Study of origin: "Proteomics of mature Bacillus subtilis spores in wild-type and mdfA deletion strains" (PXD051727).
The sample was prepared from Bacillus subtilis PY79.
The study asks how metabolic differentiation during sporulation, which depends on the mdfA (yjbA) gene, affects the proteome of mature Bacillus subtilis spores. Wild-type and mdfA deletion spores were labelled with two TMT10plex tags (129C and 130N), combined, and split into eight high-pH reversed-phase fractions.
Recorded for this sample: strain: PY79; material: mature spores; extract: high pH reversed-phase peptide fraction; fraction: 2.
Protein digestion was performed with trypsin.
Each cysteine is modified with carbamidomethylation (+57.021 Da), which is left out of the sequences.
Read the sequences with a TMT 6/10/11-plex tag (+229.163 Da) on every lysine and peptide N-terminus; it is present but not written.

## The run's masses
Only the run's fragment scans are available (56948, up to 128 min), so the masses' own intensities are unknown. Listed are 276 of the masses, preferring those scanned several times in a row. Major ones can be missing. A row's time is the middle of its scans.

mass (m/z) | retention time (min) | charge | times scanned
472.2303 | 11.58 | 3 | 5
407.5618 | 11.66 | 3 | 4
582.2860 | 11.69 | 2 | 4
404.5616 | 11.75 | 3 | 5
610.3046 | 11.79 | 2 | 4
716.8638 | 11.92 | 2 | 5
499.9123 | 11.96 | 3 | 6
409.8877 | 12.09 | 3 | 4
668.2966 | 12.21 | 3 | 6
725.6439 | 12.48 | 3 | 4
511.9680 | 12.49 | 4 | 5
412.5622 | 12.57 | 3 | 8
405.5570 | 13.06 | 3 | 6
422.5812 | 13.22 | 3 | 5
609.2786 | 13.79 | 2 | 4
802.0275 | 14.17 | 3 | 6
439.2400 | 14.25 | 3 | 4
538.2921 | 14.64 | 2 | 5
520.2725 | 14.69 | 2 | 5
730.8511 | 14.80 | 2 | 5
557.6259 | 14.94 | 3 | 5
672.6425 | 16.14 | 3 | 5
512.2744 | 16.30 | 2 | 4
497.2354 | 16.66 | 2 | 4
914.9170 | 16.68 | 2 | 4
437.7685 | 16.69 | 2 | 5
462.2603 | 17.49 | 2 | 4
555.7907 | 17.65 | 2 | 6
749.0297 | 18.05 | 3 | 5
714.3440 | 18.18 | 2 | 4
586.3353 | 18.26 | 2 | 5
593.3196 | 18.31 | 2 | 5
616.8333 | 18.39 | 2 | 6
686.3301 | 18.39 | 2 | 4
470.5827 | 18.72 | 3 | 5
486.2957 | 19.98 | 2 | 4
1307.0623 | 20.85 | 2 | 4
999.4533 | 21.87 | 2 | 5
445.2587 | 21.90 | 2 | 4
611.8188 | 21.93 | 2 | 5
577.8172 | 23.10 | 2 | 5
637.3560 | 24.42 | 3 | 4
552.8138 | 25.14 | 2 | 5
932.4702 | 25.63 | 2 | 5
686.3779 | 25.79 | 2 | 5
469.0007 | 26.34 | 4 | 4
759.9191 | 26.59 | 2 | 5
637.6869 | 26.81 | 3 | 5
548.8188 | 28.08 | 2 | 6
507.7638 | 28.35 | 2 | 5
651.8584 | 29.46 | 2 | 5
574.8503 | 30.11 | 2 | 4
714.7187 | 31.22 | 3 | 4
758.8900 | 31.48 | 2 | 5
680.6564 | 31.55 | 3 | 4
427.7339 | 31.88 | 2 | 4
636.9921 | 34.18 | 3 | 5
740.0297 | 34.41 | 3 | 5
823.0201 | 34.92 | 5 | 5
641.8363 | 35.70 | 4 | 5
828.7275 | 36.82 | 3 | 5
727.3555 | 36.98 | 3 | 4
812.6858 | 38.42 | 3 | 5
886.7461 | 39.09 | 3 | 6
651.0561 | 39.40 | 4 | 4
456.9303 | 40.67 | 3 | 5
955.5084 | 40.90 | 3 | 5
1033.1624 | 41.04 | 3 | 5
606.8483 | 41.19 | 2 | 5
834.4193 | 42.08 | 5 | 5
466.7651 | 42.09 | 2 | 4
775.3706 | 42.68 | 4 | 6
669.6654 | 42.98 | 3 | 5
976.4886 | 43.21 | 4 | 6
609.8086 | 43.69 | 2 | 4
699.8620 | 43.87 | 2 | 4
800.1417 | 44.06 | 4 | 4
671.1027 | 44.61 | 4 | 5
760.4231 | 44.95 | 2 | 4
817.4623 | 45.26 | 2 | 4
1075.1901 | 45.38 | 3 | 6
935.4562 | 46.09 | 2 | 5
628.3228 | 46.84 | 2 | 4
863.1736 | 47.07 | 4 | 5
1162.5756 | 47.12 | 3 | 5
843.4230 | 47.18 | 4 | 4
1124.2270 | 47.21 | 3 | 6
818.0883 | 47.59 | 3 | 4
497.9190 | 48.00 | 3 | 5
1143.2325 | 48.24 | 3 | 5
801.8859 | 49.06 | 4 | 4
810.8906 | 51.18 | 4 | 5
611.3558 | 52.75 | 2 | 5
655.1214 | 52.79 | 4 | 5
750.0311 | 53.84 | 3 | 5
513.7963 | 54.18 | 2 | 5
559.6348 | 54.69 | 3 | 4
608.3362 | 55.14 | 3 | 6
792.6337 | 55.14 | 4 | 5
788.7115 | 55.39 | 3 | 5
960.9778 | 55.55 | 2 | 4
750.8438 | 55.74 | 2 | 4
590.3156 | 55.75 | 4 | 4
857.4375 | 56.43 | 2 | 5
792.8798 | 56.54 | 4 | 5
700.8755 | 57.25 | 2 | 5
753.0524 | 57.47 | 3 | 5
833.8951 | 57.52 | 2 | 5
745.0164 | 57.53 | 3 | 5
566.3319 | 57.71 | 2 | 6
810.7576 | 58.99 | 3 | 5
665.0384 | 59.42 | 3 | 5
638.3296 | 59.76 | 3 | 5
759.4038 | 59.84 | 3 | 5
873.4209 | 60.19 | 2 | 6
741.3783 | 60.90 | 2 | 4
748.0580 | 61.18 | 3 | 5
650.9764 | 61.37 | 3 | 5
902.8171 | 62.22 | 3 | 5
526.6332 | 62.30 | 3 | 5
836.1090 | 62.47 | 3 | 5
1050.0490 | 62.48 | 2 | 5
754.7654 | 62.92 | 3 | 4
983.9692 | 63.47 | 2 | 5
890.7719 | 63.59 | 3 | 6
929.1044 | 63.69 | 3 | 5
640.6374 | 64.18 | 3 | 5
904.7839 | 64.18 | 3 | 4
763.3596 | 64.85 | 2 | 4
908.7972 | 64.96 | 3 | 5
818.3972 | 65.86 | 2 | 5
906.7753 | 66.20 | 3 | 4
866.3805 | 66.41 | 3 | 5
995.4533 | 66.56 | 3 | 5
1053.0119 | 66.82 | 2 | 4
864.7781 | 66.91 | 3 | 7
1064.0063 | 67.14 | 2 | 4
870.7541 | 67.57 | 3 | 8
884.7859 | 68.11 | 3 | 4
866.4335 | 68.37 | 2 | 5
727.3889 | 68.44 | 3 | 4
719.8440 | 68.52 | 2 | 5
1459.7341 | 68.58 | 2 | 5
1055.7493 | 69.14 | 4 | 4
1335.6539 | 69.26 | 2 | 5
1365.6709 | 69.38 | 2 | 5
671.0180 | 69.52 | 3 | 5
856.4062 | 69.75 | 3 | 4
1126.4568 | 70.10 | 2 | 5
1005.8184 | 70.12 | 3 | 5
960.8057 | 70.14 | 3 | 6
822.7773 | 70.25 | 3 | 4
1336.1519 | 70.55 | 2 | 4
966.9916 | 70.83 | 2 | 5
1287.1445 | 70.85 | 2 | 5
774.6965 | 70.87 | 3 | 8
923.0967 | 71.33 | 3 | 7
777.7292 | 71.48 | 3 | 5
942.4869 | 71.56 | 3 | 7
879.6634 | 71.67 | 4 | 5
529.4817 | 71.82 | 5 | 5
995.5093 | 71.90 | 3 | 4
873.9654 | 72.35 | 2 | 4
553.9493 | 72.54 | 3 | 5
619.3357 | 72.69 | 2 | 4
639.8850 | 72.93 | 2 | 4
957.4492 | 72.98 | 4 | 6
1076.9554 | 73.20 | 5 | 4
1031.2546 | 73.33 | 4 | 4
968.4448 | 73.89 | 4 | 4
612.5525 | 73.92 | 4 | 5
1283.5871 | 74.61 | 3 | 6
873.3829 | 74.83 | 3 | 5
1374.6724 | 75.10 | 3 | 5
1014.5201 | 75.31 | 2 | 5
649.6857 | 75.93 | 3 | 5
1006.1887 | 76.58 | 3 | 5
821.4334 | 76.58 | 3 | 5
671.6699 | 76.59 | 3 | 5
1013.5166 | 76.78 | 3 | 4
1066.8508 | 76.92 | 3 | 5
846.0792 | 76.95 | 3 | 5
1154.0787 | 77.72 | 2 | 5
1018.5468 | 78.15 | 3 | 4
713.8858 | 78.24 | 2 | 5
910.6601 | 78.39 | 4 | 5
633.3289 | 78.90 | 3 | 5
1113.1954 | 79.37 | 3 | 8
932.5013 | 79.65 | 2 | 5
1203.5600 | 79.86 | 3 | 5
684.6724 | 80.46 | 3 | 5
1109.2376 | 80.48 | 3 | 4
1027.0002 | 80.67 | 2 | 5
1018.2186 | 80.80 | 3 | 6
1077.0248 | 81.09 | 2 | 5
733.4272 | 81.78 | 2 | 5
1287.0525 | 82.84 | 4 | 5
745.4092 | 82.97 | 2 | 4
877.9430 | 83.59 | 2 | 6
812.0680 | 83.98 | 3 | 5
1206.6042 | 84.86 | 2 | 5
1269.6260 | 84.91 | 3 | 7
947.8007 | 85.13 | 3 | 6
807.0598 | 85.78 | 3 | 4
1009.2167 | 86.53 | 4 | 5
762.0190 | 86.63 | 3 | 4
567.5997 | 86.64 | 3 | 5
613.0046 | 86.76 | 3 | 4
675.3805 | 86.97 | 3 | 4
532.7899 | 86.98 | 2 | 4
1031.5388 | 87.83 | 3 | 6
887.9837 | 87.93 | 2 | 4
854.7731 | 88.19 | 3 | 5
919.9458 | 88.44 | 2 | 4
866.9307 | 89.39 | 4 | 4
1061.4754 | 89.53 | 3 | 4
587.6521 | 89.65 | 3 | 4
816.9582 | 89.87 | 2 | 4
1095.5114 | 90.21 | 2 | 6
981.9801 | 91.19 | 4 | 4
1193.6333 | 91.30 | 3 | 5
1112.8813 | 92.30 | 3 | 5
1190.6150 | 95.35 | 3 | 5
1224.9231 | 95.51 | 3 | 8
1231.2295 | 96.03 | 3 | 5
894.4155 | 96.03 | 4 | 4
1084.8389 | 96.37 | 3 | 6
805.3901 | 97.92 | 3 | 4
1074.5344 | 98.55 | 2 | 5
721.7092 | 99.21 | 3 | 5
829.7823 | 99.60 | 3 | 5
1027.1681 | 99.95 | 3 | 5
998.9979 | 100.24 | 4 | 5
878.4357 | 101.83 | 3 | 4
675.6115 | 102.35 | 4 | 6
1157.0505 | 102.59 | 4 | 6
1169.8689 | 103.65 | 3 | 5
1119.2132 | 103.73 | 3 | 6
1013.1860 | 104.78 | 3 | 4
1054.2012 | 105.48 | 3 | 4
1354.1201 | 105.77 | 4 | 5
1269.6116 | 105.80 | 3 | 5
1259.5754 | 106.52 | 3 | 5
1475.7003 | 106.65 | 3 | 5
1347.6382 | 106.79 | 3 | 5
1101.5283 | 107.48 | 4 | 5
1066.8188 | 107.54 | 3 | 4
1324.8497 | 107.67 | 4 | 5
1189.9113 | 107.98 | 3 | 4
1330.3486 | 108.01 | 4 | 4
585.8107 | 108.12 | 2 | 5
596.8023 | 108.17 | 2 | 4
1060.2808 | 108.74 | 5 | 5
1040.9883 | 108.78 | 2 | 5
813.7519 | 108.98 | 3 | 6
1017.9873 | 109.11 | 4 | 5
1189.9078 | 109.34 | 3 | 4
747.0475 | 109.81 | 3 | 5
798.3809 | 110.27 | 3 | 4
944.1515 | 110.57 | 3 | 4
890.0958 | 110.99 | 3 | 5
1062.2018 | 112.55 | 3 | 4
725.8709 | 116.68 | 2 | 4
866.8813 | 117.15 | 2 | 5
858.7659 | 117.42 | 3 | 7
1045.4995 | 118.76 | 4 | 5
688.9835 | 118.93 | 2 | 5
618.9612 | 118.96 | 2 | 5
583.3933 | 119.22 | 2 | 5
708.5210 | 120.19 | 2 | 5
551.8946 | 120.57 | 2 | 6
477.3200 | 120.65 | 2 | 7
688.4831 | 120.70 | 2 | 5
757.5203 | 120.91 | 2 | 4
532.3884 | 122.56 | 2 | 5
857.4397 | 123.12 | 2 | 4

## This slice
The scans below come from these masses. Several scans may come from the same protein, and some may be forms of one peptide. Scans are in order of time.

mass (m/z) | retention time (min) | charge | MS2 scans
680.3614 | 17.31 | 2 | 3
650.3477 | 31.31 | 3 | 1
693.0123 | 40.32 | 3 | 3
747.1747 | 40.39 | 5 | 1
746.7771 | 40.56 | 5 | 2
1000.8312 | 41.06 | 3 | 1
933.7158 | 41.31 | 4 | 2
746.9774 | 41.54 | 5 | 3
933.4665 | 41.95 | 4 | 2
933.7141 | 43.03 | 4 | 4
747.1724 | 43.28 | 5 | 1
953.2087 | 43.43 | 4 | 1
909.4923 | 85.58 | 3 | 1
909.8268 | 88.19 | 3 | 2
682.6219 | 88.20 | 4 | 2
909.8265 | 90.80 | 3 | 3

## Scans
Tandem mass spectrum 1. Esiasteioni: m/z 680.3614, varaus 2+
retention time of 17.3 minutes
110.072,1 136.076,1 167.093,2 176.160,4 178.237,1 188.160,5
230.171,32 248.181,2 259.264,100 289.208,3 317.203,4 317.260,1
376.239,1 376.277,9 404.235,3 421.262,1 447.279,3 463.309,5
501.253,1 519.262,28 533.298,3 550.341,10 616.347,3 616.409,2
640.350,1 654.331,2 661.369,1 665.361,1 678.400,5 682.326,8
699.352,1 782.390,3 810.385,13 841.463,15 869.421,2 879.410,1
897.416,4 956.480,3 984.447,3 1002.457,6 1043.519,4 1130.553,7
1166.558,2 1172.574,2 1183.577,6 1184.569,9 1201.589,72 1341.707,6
Proposed sequence: SSDYQSSK [99%]
Source protein: Spore coat protein B (cotB, P07789)
Annotation: y1 376.28 | y2 463.31 | y3 550.34 | y4 678.40 | y5 841.46 | y7 1043.52 | b1 317.20 | b2 404.24 | b3 519.26 | b4 682.33 | b5 810.39 | b6 897.42 | b7 984.45 | y4-NH3 661.37 | b3-H2O 501.25 | b6-H2O 879.41 | a1 289.21 | a2 376.24 | a4 654.33 | a5 782.39 | a6 869.42 | immonium Y 136.08 | intact tag 230.17

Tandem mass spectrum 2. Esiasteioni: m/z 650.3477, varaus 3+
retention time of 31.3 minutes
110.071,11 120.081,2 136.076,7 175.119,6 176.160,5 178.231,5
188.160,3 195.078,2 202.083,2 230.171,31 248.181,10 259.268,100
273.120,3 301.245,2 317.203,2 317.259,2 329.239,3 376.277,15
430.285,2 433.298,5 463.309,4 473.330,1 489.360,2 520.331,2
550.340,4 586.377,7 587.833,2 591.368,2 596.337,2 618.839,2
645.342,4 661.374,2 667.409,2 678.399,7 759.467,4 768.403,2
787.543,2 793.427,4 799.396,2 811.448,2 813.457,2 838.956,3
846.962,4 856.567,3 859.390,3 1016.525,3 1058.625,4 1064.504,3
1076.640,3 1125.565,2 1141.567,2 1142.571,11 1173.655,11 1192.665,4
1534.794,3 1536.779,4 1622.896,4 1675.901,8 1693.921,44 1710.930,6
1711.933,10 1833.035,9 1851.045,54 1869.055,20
Proposed sequence: SLKS[+79.9663]SDDQSSK [55%] or SLKSS[+79.9663]DDQSSK [35%]
Source protein: Spore coat protein B (cotB, P07789)
Annotation for the leading candidate: y1 376.28 | y2 463.31 | y3 550.34 | y4 678.40 | y5 793.43 | b1 317.20 | b2 430.29 | b3 787.54 | y4-NH3 661.37 | y8-H3PO4 1064.50 | b4-H3PO4 856.57 | b6-H3PO4 1058.63 | b7-H3PO4 1173.66 | intact tag 230.17

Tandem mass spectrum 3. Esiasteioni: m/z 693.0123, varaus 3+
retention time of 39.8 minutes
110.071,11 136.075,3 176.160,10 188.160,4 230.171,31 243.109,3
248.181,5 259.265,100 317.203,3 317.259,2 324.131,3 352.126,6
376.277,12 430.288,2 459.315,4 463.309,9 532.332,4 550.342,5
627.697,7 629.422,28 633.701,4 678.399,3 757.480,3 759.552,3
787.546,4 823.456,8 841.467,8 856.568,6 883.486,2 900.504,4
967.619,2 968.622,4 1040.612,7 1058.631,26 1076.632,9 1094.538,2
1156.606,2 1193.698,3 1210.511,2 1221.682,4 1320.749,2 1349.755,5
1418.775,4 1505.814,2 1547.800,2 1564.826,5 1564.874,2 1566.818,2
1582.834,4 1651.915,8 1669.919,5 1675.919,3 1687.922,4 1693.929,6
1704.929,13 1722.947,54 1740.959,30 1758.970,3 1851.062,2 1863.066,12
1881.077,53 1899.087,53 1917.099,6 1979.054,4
Relative to scan 1, the neutral mass is about 717.31 Da heavier. The peaks in common include that scan's b1, y1, y2, y3 and y4.
Proposed sequence: SLKS[+79.9663]SDY[+79.9663]QSSK [55%] or SLKSS[+79.9663]DY[+79.9663]QSSK [15%] or SLKS[+79.9663]SDYQS[+79.9663]SK [10%]
Source protein: Spore coat protein B (cotB, P07789), if the peptide is right
Annotation for the leading candidate: y1 376.28 | y2 463.31 | y3 550.34 | y4 678.40 | b1 317.20 | b2 430.29 | b3 787.55 | b6 1156.61 | y3-H2O 532.33 | b4-H3PO4 856.57 | b6-H3PO4 1058.63 | a3 759.55 | immonium Y 136.08 | intact tag 230.17

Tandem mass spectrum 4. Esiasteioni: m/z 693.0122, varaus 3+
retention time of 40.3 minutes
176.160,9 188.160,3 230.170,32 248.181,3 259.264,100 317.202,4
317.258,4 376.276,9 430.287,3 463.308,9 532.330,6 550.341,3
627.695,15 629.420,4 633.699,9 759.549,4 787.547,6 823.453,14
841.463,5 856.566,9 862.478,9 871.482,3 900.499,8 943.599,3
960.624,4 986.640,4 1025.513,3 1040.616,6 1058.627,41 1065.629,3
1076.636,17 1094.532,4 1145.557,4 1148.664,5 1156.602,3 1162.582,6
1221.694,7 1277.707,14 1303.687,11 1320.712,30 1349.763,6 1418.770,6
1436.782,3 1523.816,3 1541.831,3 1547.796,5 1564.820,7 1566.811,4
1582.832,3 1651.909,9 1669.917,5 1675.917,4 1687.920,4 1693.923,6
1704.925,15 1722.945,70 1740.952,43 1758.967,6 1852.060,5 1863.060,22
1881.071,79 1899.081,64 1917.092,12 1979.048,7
Compared with scan 1, the neutral mass is about 717.31 Da heavier. Recurring here: scan 1's b1, y1 and y2.
Proposed sequence: SLKS[+79.9663]SDYQS[+79.9663]SK [80%]
Source protein: Spore coat protein B (cotB, P07789), if the peptide is right
Annotation: y1 376.28 | y2 463.31 | b1 317.20 | b2 430.29 | b3 787.55 | b6 1156.60 | y3-H3PO4 532.33 | y5-H3PO4 823.45 | y7-H3PO4 1025.51 | b4-H3PO4 856.57 | b5-H3PO4 943.60 | b6-H3PO4 1058.63 | b7-H3PO4 1221.69 | a3 759.55 | intact tag 230.17

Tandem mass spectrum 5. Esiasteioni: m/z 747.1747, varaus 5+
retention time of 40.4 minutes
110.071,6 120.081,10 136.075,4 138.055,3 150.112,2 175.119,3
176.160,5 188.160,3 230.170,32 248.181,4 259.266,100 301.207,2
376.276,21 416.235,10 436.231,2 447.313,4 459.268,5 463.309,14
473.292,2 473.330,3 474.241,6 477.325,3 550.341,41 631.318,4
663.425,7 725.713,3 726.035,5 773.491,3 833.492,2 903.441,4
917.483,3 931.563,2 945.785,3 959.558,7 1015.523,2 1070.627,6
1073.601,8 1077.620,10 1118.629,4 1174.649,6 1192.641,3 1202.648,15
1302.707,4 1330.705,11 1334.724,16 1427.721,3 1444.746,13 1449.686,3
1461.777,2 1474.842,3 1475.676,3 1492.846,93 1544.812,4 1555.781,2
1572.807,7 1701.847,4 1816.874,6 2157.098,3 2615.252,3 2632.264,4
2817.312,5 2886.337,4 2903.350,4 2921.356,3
Proposed sequence: EDQKNEQNQEDNNDKDSN[+0.9840]SFISSK isolated at M+1 [55%] or EDQKNEQNQEDN[+0.9840]NDKDSNSFISSK isolated at M+1 [35%]
Source protein: Spore coat protein B (cotB, P07789)
Annotation for the leading candidate: y1 376.28 | y2 463.31 | y3 550.34 | y4 663.43 | b2 474.24 | b4 959.56 | b5 1073.60 | b6 1202.65 | b7 1330.71 | b8 1444.75 | b9 1572.81 | b10 1701.85 | b11 1816.87 | b16 2632.26 | b19 2921.36 | b8-NH3 1427.72 | b9-NH3 1555.78 | b16-NH3 2615.25 | b18-NH3 2817.31 | b19-H2O 2903.35 | a4 931.56 | a6 1174.65 | a7 1302.71 | a9 1544.81 | immonium F 120.08 | intact tag 230.17

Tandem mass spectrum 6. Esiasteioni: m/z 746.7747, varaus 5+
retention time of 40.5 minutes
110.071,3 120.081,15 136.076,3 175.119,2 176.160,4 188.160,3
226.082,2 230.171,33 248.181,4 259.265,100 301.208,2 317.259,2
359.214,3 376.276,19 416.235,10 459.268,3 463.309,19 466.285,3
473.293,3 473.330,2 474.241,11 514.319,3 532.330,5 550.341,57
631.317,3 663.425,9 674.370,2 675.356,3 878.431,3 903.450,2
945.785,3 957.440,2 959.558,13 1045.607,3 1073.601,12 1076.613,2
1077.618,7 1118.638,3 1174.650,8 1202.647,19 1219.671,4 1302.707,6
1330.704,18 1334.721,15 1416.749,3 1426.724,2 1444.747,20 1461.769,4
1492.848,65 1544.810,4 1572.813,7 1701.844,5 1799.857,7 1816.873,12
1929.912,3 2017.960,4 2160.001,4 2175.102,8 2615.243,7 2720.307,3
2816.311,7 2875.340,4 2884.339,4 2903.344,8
Proposed sequence: EDQKNEQNQEDNNDKDSNSFISSK [99%]
Source protein: Spore coat protein B (cotB, P07789)
Annotation: y1 376.28 | y2 463.31 | y3 550.34 | y4 663.43 | b1 359.21 | b2 474.24 | b4 959.56 | b5 1073.60 | b6 1202.65 | b7 1330.70 | b8 1444.75 | b9 1572.81 | b10 1701.84 | b11 1816.87 | b14 2160.00 | y3-H2O 532.33 | b8-H2O 1426.72 | b11-NH3 1799.86 | b16-NH3 2615.24 | b18-NH3 2816.31 | b19-NH3 2903.34 | a5 1045.61 | a6 1174.65 | a7 1302.71 | a8 1416.75 | a9 1544.81 | int. DK 473.29 | int. KDSN 674.37 | int. DKDS 675.36 | immonium F 120.08 | intact tag 230.17

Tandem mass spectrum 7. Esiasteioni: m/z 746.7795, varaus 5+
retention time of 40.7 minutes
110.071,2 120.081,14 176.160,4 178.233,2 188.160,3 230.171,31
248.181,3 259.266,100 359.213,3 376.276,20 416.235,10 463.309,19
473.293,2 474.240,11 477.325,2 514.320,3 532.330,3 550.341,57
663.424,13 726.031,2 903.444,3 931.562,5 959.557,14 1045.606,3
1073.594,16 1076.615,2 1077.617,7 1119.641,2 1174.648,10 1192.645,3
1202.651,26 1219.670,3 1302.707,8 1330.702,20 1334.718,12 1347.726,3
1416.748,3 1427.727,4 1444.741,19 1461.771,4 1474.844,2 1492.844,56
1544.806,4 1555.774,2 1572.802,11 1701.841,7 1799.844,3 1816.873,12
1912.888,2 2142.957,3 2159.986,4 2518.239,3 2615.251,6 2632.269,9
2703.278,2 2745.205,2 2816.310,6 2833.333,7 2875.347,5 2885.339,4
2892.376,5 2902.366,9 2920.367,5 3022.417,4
The same precursor as scan 6 and at about the same time. The peaks in common include scan 6's b9, b10, b11, b14, y1, y2, y3 and y4.
Proposed sequence: EDQKNEQNQEDNNDKDSNSFISSK [99%]
Source protein: Spore coat protein B (cotB, P07789)
Annotation: y1 376.28 | y2 463.31 | y3 550.34 | y4 663.42 | b1 359.21 | b2 474.24 | b4 959.56 | b5 1073.59 | b6 1202.65 | b7 1330.70 | b8 1444.74 | b9 1572.80 | b10 1701.84 | b11 1816.87 | b14 2159.99 | b16 2632.27 | b18 2833.33 | b19 2920.37 | y3-H2O 532.33 | b8-NH3 1427.73 | b9-NH3 1555.77 | b11-NH3 1799.84 | b14-NH3 2142.96 | b16-NH3 2615.25 | b18-NH3 2816.31 | b19-H2O 2902.37 | a4 931.56 | a5 1045.61 | a6 1174.65 | a7 1302.71 | a8 1416.75 | a9 1544.81 | a19 2892.38 | int. DK 473.29 | immonium F 120.08 | intact tag 230.17

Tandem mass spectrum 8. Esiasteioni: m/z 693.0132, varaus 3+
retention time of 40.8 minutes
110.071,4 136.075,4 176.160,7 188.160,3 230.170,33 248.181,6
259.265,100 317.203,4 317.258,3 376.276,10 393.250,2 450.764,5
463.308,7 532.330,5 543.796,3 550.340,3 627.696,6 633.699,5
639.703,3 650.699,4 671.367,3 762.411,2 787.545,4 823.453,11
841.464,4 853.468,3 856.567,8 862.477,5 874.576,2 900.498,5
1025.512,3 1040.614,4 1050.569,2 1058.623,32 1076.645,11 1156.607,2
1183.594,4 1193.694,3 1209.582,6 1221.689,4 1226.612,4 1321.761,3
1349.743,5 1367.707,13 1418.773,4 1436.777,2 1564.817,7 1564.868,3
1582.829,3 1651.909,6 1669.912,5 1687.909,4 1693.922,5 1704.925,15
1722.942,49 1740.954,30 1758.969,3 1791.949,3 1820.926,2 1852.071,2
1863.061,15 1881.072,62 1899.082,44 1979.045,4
Relative to scan 1, this peptide measures about 717.31 Da heavier. Shared peaks include that scan's b1, y1 and y2.
Proposed sequence: SLKS[+79.9663]SDYQS[+79.9663]SK [65%] or SLKSS[+79.9663]DYQS[+79.9663]SK [30%]
Source protein: Spore coat protein B (cotB, P07789)
Annotation for the leading candidate: y1 376.28 | y2 463.31 | b1 317.20 | b3 787.55 | b6 1156.61 | y3-H3PO4 532.33 | y5-H3PO4 823.45 | y7-H3PO4 1025.51 | b4-H3PO4 856.57 | b6-H3PO4 1058.62 | b7-H3PO4 1221.69 | b8-H3PO4 1349.74 | immonium Y 136.08 | intact tag 230.17

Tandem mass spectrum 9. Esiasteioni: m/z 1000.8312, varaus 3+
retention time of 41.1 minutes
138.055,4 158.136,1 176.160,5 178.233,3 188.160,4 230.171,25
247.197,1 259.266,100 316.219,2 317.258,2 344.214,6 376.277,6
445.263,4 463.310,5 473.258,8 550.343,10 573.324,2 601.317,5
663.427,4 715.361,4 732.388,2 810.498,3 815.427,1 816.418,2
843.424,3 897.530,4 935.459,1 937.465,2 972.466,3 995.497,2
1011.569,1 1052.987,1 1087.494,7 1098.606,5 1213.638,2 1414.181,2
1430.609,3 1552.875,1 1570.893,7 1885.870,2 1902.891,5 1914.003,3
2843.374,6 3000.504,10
Compared with scan 6, the neutral mass is about 729.37 Da lighter. The peaks in common include that scan's y1, y2, y3 and y4. Shifted by that mass: scan 6's b10 to 972.47 (b6 here), b11 to 1087.49 (b7 here), b14 to 1430.61 (b10 here).
Proposed sequence: NEQNQEDNNDKDSNSFISSK [99%]
Source protein: Spore coat protein B (cotB, P07789)
Annotation: y1 376.28 | y2 463.31 | y3 550.34 | y4 663.43 | y5 810.50 | y6 897.53 | y7 1011.57 | y8 1098.61 | y9 1213.64 | y10 1570.89 | y13 1914.00 | b1 344.21 | b2 473.26 | b3 601.32 | b4 715.36 | b5 843.42 | b6 972.47 | b7 1087.49 | b10 1430.61 | b12 1902.89 | y10-H2O 1552.88 | b12-NH3 1885.87 | a1 316.22 | a2 445.26 | a3 573.32 | a5 815.43 | precursor 3000.50 | intact tag 230.17

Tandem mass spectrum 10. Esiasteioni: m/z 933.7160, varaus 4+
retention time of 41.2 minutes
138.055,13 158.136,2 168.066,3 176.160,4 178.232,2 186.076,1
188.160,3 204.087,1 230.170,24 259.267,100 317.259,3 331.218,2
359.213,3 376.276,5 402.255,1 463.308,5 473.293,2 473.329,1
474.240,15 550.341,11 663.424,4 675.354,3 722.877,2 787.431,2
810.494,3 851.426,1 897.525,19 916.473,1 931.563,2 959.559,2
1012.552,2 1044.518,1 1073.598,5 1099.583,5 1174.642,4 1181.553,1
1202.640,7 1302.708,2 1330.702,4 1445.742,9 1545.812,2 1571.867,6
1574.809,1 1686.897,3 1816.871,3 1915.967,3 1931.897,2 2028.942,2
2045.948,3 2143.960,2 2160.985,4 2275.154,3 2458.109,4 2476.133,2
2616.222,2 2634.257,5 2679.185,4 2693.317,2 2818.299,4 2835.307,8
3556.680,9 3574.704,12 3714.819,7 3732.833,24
Relative to scan 7, this peptide measures about 1.97 Da heavier. Shared peaks include that scan's b5, b6, b7, b11, y1, y2, y3 and y4. Shifted by that mass: scan 7's b18 to 2835.31.
Proposed sequence: EDQKNEQNQEDN[+0.9840]NDKDSN[+0.9840]SFISSK [80%] or EDQKNEQNQEDNN[+0.9840]DKDSN[+0.9840]SFISSK [20%]
Source protein: Spore coat protein B (cotB, P07789)
Annotation for the leading candidate: y1 376.28 | y2 463.31 | y3 550.34 | y4 663.42 | y5 810.49 | y6 897.53 | y7 1012.55 | y8 1099.58 | y10 1571.87 | y11 1686.90 | y13 1915.97 | b1 359.21 | b2 474.24 | b4 959.56 | b5 1073.60 | b6 1202.64 | b7 1330.70 | b8^2 722.88 | b10^2 851.43 | b11 1816.87 | b12 1931.90 | b13 2045.95 | b14 2160.99 | b18 2835.31 | b14-NH3 2143.96 | b16-NH3 2616.22 | b18-NH3 2818.30 | a1 331.22 | a4 931.56 | a6 1174.64 | a7 1302.71 | int. DKDS 675.35 | intact tag 230.17

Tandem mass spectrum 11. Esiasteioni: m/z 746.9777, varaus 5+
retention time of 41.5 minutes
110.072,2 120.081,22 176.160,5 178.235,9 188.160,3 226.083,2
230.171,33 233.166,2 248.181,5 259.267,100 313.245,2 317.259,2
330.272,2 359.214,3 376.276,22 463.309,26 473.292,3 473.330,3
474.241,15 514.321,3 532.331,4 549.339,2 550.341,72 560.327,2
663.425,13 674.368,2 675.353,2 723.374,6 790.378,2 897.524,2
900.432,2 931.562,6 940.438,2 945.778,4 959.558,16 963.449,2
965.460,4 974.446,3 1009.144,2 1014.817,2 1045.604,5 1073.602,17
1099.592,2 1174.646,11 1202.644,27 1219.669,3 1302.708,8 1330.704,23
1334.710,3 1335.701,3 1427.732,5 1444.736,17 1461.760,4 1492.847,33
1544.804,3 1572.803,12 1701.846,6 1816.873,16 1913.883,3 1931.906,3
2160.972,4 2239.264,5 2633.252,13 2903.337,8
Compared with scan 7, this peptide measures about 0.99 Da heavier. The peaks in common include that scan's b8, b9, b10, b11, y1, y2, y3 and y4. Moved by the same mass: scan 7's b14 to 2160.97, b16 to 2633.25.
Proposed sequence: EDQKNEQNQEDN[+0.9840]NDKDSNSFISSK [50%] or EDQKNEQNQEDNNDKDSN[+0.9840]SFISSK [20%] or EDQKNEQNQEDNNDKDSNSFISSK isolated at M+1 [15%] or EDQKNEQNQEDNN[+0.9840]DKDSNSFISSK [10%]
Source protein: Spore coat protein B (cotB, P07789)
Annotation for the leading candidate: y1 376.28 | y2 463.31 | y3 550.34 | y4 663.43 | y6 897.52 | b1 359.21 | b2 474.24 | b4 959.56 | b5 1073.60 | b6 1202.64 | b7 1330.70 | b8 1444.74 | b9 1572.80 | b10 1701.85 | b11 1816.87 | b12 1931.91 | b14 2160.97 | b16 2633.25 | y3-H2O 532.33 | b8-NH3 1427.73 | b11-NH3^2 900.43 | b12-H2O 1913.88 | b19-H2O 2903.34 | a4 931.56 | a5 1045.60 | a6 1174.65 | a7 1302.71 | a9 1544.80 | int. DK 473.29 | int. KDS 560.33 | int. KDSN 674.37 | int. DKDS 675.35 | immonium F 120.08 | intact tag 230.17

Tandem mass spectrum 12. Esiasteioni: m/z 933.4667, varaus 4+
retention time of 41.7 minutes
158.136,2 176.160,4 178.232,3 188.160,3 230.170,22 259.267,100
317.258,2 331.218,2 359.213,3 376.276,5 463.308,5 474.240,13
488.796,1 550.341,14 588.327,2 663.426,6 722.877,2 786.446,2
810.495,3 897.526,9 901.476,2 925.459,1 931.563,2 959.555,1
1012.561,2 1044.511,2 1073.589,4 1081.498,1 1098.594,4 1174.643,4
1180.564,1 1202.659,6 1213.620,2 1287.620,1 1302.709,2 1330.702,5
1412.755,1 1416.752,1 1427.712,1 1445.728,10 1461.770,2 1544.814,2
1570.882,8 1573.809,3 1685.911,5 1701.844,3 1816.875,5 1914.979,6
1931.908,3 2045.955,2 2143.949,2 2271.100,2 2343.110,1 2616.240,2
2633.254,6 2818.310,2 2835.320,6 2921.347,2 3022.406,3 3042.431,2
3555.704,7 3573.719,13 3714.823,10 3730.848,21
Relative to scan 7, the neutral mass is about 0.98 Da heavier. Recurring here: scan 7's b4, b7, b10, b11, y1, y2, y3 and y4. Moved by the same mass: that scan's b16 to 2633.25, b19 to 2921.35.
Proposed sequence: EDQKNEQNQEDN[+0.9840]NDKDSNSFISSK [65%] or EDQKNEQNQEDNN[+0.9840]DKDSNSFISSK [30%]
Source protein: Spore coat protein B (cotB, P07789)
Annotation for the leading candidate: y1 376.28 | y2 463.31 | y3 550.34 | y4 663.43 | y5 810.50 | y6 897.53 | y8 1098.59 | y9 1213.62 | y10 1570.88 | y11 1685.91 | y13 1914.98 | b1 359.21 | b2 474.24 | b4 959.56 | b7 1330.70 | b8^2 722.88 | b10 1701.84 | b11 1816.88 | b12 1931.91 | b13 2045.96 | b16 2633.25 | b19 2921.35 | b8-NH3 1427.71 | b14-NH3 2143.95 | b16-NH3 2616.24 | a1 331.22 | a4 931.56 | a7 1302.71 | precursor 3730.85 | intact tag 230.17

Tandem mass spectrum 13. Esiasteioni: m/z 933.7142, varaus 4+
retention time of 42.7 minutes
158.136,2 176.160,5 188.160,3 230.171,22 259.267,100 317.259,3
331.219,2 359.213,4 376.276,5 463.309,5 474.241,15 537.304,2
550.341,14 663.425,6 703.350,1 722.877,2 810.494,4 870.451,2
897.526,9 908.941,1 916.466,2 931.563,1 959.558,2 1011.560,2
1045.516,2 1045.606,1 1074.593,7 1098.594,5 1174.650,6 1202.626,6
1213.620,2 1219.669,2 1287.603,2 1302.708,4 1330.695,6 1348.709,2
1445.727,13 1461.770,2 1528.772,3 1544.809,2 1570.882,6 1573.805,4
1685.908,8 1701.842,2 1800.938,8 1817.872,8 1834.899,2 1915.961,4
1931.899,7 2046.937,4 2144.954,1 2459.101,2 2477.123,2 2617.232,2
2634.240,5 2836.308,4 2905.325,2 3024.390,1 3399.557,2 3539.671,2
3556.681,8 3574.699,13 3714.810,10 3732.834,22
Against scan 7, the neutral mass is about 1.97 Da heavier. The peaks in common include that scan's b2, b4, b7, b10, y1, y2, y3 and y4. Moved by the same mass: that scan's b16 to 2634.24.
Proposed sequence: EDQKNEQNQEDN[+0.9840]N[+0.9840]DKDSNSFISSK [95%]
Source protein: Spore coat protein B (cotB, P07789)
Annotation: y1 376.28 | y2 463.31 | y3 550.34 | y4 663.43 | y5 810.49 | y6 897.53 | y7 1011.56 | y8 1098.59 | y9 1213.62 | y10 1570.88 | y11 1685.91 | y12 1800.94 | y13 1915.96 | b1 359.21 | b2 474.24 | b4 959.56 | b5^2 537.30 | b7 1330.70 | b8^2 722.88 | b10 1701.84 | b11^2 908.94 | b12 1931.90 | b13 2046.94 | b16 2634.24 | b16-NH3 2617.23 | b19-NH3 2905.33 | a1 331.22 | a4 931.56 | a7 1302.71 | int. N[+0.9840]N[+0.9840]DK 703.35 | intact tag 230.17

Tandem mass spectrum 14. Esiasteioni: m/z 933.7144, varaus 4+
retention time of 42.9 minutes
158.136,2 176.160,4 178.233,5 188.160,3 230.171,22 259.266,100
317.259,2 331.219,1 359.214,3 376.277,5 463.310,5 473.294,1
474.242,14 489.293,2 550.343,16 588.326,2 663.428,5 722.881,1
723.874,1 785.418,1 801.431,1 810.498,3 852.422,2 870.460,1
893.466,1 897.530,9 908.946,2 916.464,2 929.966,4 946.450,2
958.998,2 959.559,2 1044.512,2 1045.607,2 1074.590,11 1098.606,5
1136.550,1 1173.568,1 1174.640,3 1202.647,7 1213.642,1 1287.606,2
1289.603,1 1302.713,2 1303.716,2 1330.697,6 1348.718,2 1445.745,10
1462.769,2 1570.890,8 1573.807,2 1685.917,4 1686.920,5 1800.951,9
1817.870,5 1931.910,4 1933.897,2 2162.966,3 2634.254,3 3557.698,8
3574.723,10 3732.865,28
The same precursor as scan 13 and at about the same time. Recurring here: that scan's y4, y5, y6, y8, y9, y10, y11 and y12.
Proposed sequence: EDQKNEQNQEDN[+0.9840]N[+0.9840]DKDSNSFISSK [55%] or EDQKNEQN[+0.9840]QEDNN[+0.9840]DKDSNSFISSK [25%] or EDQKNEQNQ[+0.9840]EDNN[+0.9840]DKDSNSFISSK [10%]
Source protein: Spore coat protein B (cotB, P07789)
Annotation for the leading candidate: y1 376.28 | y2 463.31 | y3 550.34 | y4 663.43 | y5 810.50 | y6 897.53 | y8 1098.61 | y9 1213.64 | y10 1570.89 | y11 1685.92 | y12 1800.95 | b1 359.21 | b2 474.24 | b4 959.56 | b6 1202.65 | b7 1330.70 | b8^2 722.88 | b11^2 908.95 | b12 1931.91 | b16 2634.25 | a1 331.22 | a7 1302.71 | int. N[+0.9840]DK 588.33 | intact tag 230.17 | a7+i 1303.72 | y11+i 1686.92

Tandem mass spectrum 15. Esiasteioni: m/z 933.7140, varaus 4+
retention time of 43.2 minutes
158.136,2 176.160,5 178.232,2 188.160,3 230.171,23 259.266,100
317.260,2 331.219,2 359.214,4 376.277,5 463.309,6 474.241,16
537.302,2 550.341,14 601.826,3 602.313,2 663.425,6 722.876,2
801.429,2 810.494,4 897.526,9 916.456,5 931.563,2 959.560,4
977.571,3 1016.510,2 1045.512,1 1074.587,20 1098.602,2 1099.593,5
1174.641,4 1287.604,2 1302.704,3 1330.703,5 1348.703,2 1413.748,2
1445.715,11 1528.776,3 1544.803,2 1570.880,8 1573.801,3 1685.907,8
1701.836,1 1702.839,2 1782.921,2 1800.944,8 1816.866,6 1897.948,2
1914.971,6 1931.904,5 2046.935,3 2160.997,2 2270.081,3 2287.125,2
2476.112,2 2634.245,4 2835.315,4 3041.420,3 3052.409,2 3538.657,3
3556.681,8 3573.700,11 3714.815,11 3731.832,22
Proposed sequence: EDQKNEQNQEDN[+0.9840]N[+0.9840]DKDSNSFISSK [45%] or EDQKNEQN[+0.9840]QEDNN[+0.9840]DKDSNSFISSK [30%] or EDQKNEQNQ[+0.9840]EDNN[+0.9840]DKDSNSFISSK [10%]
Source protein: Spore coat protein B (cotB, P07789)
Annotation for the leading candidate: y1 376.28 | y2 463.31 | y3 550.34 | y4 663.43 | y5 810.49 | y6 897.53 | y8 1098.60 | y10 1570.88 | y11 1685.91 | y12 1800.94 | b1 359.21 | b2 474.24 | b4 959.56 | b5^2 537.30 | b6^2 601.83 | b7 1330.70 | b8^2 722.88 | b10 1701.84 | b11 1816.87 | b12 1931.90 | b13 2046.94 | b16 2634.25 | b18 2835.32 | y12-H2O 1782.92 | y13-H2O 1897.95 | y16-H2O 2270.08 | b20-NH3 3052.41 | a1 331.22 | a4 931.56 | a7 1302.70 | precursor 3731.83 | intact tag 230.17 | b10+i 1702.84

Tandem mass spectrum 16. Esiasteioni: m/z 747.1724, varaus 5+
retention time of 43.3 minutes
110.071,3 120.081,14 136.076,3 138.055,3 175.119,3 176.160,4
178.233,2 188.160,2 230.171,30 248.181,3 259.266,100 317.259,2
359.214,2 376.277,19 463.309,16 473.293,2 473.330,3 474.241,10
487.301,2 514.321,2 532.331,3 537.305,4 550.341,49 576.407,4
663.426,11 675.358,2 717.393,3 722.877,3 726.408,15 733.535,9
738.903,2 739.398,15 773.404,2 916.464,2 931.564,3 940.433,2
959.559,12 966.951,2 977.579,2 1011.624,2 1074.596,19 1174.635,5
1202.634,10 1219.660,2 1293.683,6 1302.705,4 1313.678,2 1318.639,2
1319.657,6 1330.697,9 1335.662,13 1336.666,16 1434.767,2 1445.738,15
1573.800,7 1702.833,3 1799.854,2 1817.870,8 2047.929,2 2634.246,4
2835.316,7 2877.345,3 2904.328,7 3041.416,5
Proposed sequence: EDQKNEQN[+0.9840]QEDN[+0.9840]NDKDSNSFISSK [40%] or EDQKNEQNQ[+0.9840]EDN[+0.9840]NDKDSNSFISSK [30%] or EDQKNEQN[+0.9840]QEDNN[+0.9840]DKDSNSFISSK [10%] or EDQKNEQNQ[+0.9840]EDNN[+0.9840]DKDSNSFISSK [5%]
Source protein: Spore coat protein B (cotB, P07789)
Annotation for the leading candidate: y1 376.28 | y2 463.31 | y3 550.34 | y4 663.43 | b1 359.21 | b2 474.24 | b4 959.56 | b5^2 537.31 | b7 1330.70 | b8 1445.74 | b9 1573.80 | b10 1702.83 | b11 1817.87 | b12^2 966.95 | b16 2634.25 | b18 2835.32 | y3-H2O 532.33 | b7-NH3 1313.68 | b11-H2O 1799.85 | b19-H2O 2904.33 | a4 931.56 | a7 1302.71 | int. DK 473.29 | int. DKDS 675.36 | immonium F 120.08 | intact tag 230.17

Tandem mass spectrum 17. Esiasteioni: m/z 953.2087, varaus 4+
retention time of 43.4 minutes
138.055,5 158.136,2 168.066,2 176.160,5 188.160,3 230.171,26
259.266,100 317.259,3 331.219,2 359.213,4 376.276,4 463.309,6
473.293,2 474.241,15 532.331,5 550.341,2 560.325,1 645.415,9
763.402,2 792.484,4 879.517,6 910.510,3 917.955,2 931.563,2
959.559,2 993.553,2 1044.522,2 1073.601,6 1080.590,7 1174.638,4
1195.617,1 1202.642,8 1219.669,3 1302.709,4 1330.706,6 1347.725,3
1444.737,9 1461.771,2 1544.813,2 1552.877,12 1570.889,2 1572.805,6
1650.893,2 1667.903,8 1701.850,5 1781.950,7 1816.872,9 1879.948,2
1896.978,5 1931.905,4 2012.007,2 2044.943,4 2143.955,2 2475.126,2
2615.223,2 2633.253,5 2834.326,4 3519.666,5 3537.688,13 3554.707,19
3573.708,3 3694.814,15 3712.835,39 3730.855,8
Against scan 7, this peptide measures about 79.94 Da heavier. Shared peaks include that scan's b6, b7, b8, b9, b10, b11, y1 and y2.
Proposed sequence: EDQKNEQNQEDNNDKDSNSFIS[+79.9663]SK [90%] or EDQKNEQNQEDNNDKDSNS[+79.9663]FISSK [5%]
Source protein: Spore coat protein B (cotB, P07789)
Annotation for the leading candidate: y1 376.28 | y2 463.31 | b1 359.21 | b2 474.24 | b4 959.56 | b5 1073.60 | b6 1202.64 | b7 1330.71 | b8 1444.74 | b9 1572.81 | b10 1701.85 | b11 1816.87 | y3-H3PO4 532.33 | y4-H3PO4 645.42 | y5-H3PO4 792.48 | y6-H3PO4 879.52 | y7-H3PO4 993.55 | y8-H3PO4 1080.59 | y9-H3PO4 1195.62 | y10-H3PO4 1552.88 | y11-H3PO4 1667.90 | y12-H3PO4 1781.95 | a1 331.22 | a4 931.56 | a7 1302.71 | a9 1544.81 | int. KDS 560.33 | intact tag 230.17

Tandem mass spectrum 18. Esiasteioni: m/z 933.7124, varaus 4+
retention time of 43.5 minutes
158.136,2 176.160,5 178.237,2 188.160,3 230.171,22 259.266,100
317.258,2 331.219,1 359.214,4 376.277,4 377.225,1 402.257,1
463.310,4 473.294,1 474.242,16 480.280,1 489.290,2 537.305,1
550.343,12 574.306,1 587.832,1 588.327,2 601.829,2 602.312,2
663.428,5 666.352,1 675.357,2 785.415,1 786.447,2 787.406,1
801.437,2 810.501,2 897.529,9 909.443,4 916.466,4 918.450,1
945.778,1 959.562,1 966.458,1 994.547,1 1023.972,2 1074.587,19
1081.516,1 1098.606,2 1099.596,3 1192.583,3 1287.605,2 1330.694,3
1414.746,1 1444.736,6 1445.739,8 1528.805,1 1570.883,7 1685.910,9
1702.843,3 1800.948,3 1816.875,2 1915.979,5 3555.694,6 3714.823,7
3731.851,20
Same precursor as scan 13. A modification may sit on another residue here, which would move the fragments between the two sites. Recurring here: scan 13's y3, y4, y5, y6, y8, y10, y11 and y12.
Proposed sequence: EDQKNEQN[+0.9840]QEDNN[+0.9840]DKDSNSFISSK [65%] or EDQKNEQ[+0.9840]NQEDNN[+0.9840]DKDSNSFISSK [15%] or EDQKN[+0.9840]EQNQEDNN[+0.9840]DKDSNSFISSK [5%]
Source protein: Spore coat protein B (cotB, P07789)
Annotation for the leading candidate: y1 376.28 | y2 463.31 | y3 550.34 | y4 663.43 | y5 810.50 | y6 897.53 | y8 1098.61 | y10 1570.88 | y11 1685.91 | y12 1800.95 | b1 359.21 | b2 474.24 | b4 959.56 | b4^2 480.28 | b5^2 537.31 | b6^2 601.83 | b7 1330.69 | b8 1445.74 | b9^2 787.41 | b10 1702.84 | b11^2 909.44 | b12^2 966.46 | b13^2 1023.97 | b18^3 945.78 | y7-NH3 994.55 | y17-H2O^2 1192.58 | a1 331.22 | a3 574.31 | precursor 3731.85 | int. N[+0.9840]DK 588.33 | int. DKDS 675.36 | intact tag 230.17

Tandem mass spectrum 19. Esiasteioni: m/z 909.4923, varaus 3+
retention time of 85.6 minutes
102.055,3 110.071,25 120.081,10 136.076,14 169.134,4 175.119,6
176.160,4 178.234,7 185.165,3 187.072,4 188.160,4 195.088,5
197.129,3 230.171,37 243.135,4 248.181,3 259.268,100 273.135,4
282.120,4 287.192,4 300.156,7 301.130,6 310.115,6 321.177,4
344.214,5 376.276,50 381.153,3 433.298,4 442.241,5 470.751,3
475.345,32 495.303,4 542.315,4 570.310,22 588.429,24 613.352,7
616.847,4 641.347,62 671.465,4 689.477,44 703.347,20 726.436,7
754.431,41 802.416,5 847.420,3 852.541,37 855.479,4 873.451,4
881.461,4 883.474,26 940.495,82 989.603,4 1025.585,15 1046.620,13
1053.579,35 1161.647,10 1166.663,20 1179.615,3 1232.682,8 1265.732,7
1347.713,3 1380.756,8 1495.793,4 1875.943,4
Proposed sequence: GGPEAIEGILVDNADGHYTIVK [90%]
Source protein: Spore coat protein B (cotB, P07789)
Annotation: y1 376.28 | y2 475.35 | y3 588.43 | y4 689.48 | y5 852.54 | y6 989.60 | y6^2 495.30 | y7 1046.62 | y8 1161.65 | y9 1232.68 | y9^2 616.85 | b1 287.19 | b2 344.21 | b4 570.31 | b5 641.35 | b6 754.43 | b7 883.47 | b8 940.50 | b9 1053.58 | b10 1166.66 | b11 1265.73 | b12 1380.76 | y4-H2O 671.47 | a4 542.32 | a5 613.35 | a6 726.44 | a7 855.48 | a9 1025.59 | int. EG 187.07 | int. GH 195.09 | int. IE 243.14 | int. HY-CO 273.14 | int. IEG 300.16 | int. HY 301.13 | int. DGH 310.12 | int. ADGH 381.15 | immonium E 102.06 | immonium H 110.07 | immonium Y 136.08 | intact tag 230.17

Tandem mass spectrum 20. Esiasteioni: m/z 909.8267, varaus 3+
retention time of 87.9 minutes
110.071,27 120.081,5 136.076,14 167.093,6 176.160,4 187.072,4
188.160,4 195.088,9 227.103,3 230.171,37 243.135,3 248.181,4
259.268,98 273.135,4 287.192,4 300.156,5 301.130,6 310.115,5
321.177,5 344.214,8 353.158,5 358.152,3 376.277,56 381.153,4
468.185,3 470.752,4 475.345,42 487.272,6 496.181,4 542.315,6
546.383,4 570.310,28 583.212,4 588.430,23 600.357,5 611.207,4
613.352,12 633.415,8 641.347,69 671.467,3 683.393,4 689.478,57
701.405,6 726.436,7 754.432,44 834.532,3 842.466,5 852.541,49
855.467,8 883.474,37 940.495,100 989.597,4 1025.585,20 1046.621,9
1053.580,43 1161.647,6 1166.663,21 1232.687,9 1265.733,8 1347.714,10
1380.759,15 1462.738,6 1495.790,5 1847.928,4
Compared with scan 19, this peptide measures about 1.00 Da heavier. The peaks in common include that scan's y2, y3, y4, y5, y6, y7, y8 and y9.
Proposed sequence: GGPEAIEGILVDN[+0.9840]ADGHYTIVK [99%]
Source protein: Spore coat protein B (cotB, P07789)
Annotation: y1 376.28 | y2 475.35 | y3 588.43 | y4 689.48 | y5 852.54 | y6 989.60 | y7 1046.62 | y8 1161.65 | y9 1232.69 | y10 1347.71 | y11 1462.74 | b1 287.19 | b2 344.21 | b4 570.31 | b5 641.35 | b6 754.43 | b7 883.47 | b8 940.50 | b9 1053.58 | b10 1166.66 | b11 1265.73 | b12 1380.76 | b13 1495.79 | y4-H2O 671.47 | y5-H2O 834.53 | a4 542.32 | a5 613.35 | a6 726.44 | a9 1025.59 | int. GH-CO 167.09 | int. EG 187.07 | int. GH 195.09 | int. PE 227.10 | int. IE 243.14 | int. HY-CO 273.14 | int. IEG 300.16 | int. HY 301.13 | int. DGH 310.12 | int. GHY 358.15 | int. ADGH 381.15 | immonium H 110.07 | immonium Y 136.08 | intact tag 230.17

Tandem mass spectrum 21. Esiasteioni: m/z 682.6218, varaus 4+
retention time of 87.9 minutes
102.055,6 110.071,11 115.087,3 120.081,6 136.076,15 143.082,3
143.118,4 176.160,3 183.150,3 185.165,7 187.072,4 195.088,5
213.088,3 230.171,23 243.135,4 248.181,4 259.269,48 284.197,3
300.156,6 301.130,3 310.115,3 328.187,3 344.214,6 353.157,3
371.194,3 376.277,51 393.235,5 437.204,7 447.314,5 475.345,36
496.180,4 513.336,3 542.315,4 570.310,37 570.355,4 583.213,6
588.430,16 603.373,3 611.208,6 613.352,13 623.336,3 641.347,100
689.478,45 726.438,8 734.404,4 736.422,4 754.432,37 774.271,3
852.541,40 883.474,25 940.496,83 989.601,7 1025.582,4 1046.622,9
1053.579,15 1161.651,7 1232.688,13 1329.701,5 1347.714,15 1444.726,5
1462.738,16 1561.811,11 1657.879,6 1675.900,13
Same neutral mass as scan 20, in a different charge state and at about the same time. Shared peaks include scan 20's y4, y5, y6, y7, y8, y9, y10 and y11.
Proposed sequence: GGPEAIEGILVDN[+0.9840]ADGHYTIVK [99%]
Source protein: Spore coat protein B (cotB, P07789)
Annotation: y1 376.28 | y2 475.35 | y3 588.43 | y4 689.48 | y5 852.54 | y6 989.60 | y7 1046.62 | y8 1161.65 | y9 1232.69 | y10 1347.71 | y11 1462.74 | y12 1561.81 | b2 344.21 | b4 570.31 | b5 641.35 | b6 754.43 | b7 883.47 | b8 940.50 | b9 1053.58 | y10-H2O 1329.70 | y11-H2O 1444.73 | y13-NH3 1657.88 | b5-H2O 623.34 | b6-H2O 736.42 | a4 542.32 | a5 613.35 | a6 726.44 | a9 1025.58 | int. EG 187.07 | int. GH 195.09 | int. IE 243.14 | int. GIL 284.20 | int. IEG 300.16 | int. HY 301.13 | int. DGH 310.12 | int. LVD 328.19 | int. AIEG 371.19 | immonium E 102.06 | immonium H 110.07 | immonium Y 136.08 | intact tag 230.17

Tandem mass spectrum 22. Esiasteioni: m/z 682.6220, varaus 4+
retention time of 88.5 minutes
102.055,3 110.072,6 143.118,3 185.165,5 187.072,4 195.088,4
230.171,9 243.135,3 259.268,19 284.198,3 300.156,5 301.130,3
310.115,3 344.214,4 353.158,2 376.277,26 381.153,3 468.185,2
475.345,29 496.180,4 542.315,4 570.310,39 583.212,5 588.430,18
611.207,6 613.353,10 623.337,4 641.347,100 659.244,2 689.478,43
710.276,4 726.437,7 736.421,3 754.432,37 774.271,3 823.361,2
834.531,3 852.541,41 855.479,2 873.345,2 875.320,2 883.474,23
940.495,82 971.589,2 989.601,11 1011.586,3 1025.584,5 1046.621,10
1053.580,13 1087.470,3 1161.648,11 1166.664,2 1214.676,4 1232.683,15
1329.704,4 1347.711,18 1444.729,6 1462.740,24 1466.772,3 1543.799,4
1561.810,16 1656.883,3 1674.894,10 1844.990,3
Same neutral mass as scan 20, in a different charge state. The peaks in common include that scan's y4, y5, y6, y7, y8, y9, y10 and y11.
Proposed sequence: GGPEAIEGILVDN[+0.9840]ADGHYTIVK [99%]
Source protein: Spore coat protein B (cotB, P07789)
Annotation: y1 376.28 | y2 475.35 | y3 588.43 | y4 689.48 | y5 852.54 | y6 989.60 | y7 1046.62 | y8 1161.65 | y9 1232.68 | y10 1347.71 | y11 1462.74 | y12 1561.81 | y13 1674.89 | y15 1844.99 | b2 344.21 | b4 570.31 | b5 641.35 | b6 754.43 | b7 883.47 | b8 940.50 | b9 1053.58 | b10 1166.66 | y5-H2O 834.53 | y6-H2O 971.59 | y9-H2O 1214.68 | y10-H2O 1329.70 | y11-H2O 1444.73 | y12-H2O 1543.80 | y13-H2O 1656.88 | b5-H2O 623.34 | b6-H2O 736.42 | a4 542.32 | a5 613.35 | a6 726.44 | a7 855.48 | a9 1025.58 | int. EG 187.07 | int. GH 195.09 | int. IE 243.14 | int. GIL 284.20 | int. IEG 300.16 | int. HY 301.13 | int. DGH 310.12 | int. ADGH 381.15 | immonium E 102.06 | immonium H 110.07 | intact tag 230.17

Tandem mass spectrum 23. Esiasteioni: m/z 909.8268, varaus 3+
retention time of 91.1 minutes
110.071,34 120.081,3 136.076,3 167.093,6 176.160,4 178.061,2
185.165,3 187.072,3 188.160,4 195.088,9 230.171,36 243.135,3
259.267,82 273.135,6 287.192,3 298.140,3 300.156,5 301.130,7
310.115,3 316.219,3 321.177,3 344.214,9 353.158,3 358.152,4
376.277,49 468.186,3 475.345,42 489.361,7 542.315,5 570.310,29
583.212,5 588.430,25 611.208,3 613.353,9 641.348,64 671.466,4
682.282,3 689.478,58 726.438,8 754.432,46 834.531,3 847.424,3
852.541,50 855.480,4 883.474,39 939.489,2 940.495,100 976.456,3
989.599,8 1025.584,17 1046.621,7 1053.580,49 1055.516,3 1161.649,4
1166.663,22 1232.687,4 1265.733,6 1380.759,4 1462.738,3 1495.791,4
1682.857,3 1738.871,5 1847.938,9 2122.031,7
Same precursor as scan 20, but 3 min later. Shared peaks include that scan's y3, y4, y5, y6, y7, y8, y9 and y11.
Proposed sequence: GGPEAIEGILVDN[+0.9840]ADGHYTIVK [99%]
Source protein: Spore coat protein B (cotB, P07789)
Annotation: y1 376.28 | y2 475.35 | y3 588.43 | y4 689.48 | y5 852.54 | y6 989.60 | y7 1046.62 | y8 1161.65 | y9 1232.69 | y11 1462.74 | b1 287.19 | b2 344.21 | b4 570.31 | b5 641.35 | b6 754.43 | b7 883.47 | b8 940.50 | b9 1053.58 | b10 1166.66 | b11 1265.73 | b12 1380.76 | b13 1495.79 | b16 1738.87 | y4-H2O 671.47 | y5-H2O 834.53 | b19-H2O 2122.03 | a2 316.22 | a4 542.32 | a5 613.35 | a6 726.44 | a7 855.48 | a9 1025.58 | int. GH-CO 167.09 | int. EG 187.07 | int. GH 195.09 | int. IE 243.14 | int. HY-CO 273.14 | int. PEA 298.14 | int. IEG 300.16 | int. HY 301.13 | int. DGH 310.12 | int. GHY 358.15 | immonium H 110.07 | immonium Y 136.08 | intact tag 230.17

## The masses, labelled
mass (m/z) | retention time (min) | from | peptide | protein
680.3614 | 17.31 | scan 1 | SSDYQSSK | cotB
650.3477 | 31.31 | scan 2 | SLKS[+79.9663]SDDQSSK (site uncertain) | cotB
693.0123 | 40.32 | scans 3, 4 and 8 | SLKS[+79.9663]SDYQS[+79.9663]SK (uncertain) | cotB, if the peptide is right
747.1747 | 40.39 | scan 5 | EDQKNEQNQEDNNDKDSN[+0.9840]SFISSK isolated at M+1 (uncertain) | cotB
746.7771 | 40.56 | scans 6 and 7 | EDQKNEQNQEDNNDKDSNSFISSK | cotB
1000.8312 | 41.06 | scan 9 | NEQNQEDNNDKDSNSFISSK | cotB
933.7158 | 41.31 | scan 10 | EDQKNEQNQEDN[+0.9840]NDKDSN[+0.9840]SFISSK (site uncertain) | cotB
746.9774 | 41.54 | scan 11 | EDQKNEQNQEDN[+0.9840]NDKDSNSFISSK (modification uncertain) | cotB
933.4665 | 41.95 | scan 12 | EDQKNEQNQEDN[+0.9840]NDKDSNSFISSK (site uncertain) | cotB
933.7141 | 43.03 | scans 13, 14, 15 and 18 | EDQKNEQNQEDN[+0.9840]N[+0.9840]DKDSNSFISSK | cotB
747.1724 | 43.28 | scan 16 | EDQKNEQN[+0.9840]QEDN[+0.9840]NDKDSNSFISSK (site uncertain) | cotB
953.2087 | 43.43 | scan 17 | EDQKNEQNQEDNNDKDSNSFIS[+79.9663]SK (site uncertain) | cotB
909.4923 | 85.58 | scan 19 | GGPEAIEGILVDNADGHYTIVK | cotB
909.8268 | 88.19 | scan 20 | GGPEAIEGILVDN[+0.9840]ADGHYTIVK | cotB
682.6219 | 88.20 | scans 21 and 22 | GGPEAIEGILVDN[+0.9840]ADGHYTIVK | cotB
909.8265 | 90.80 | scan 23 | GGPEAIEGILVDN[+0.9840]ADGHYTIVK | cotB

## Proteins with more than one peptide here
- Scans 1, 2, 5, 6, 7, 8, 9, 10, 11, 12, 13, 14, 15, 16, 17, 18, 19, 20, 21, 22 and 23: 6 peptides of Spore coat protein B (cotB, P07789). These scans cover residues 185-206, 232-255, 266-276 and 293-303 of its 380 residues. Scans 3 and 4 may belong here too.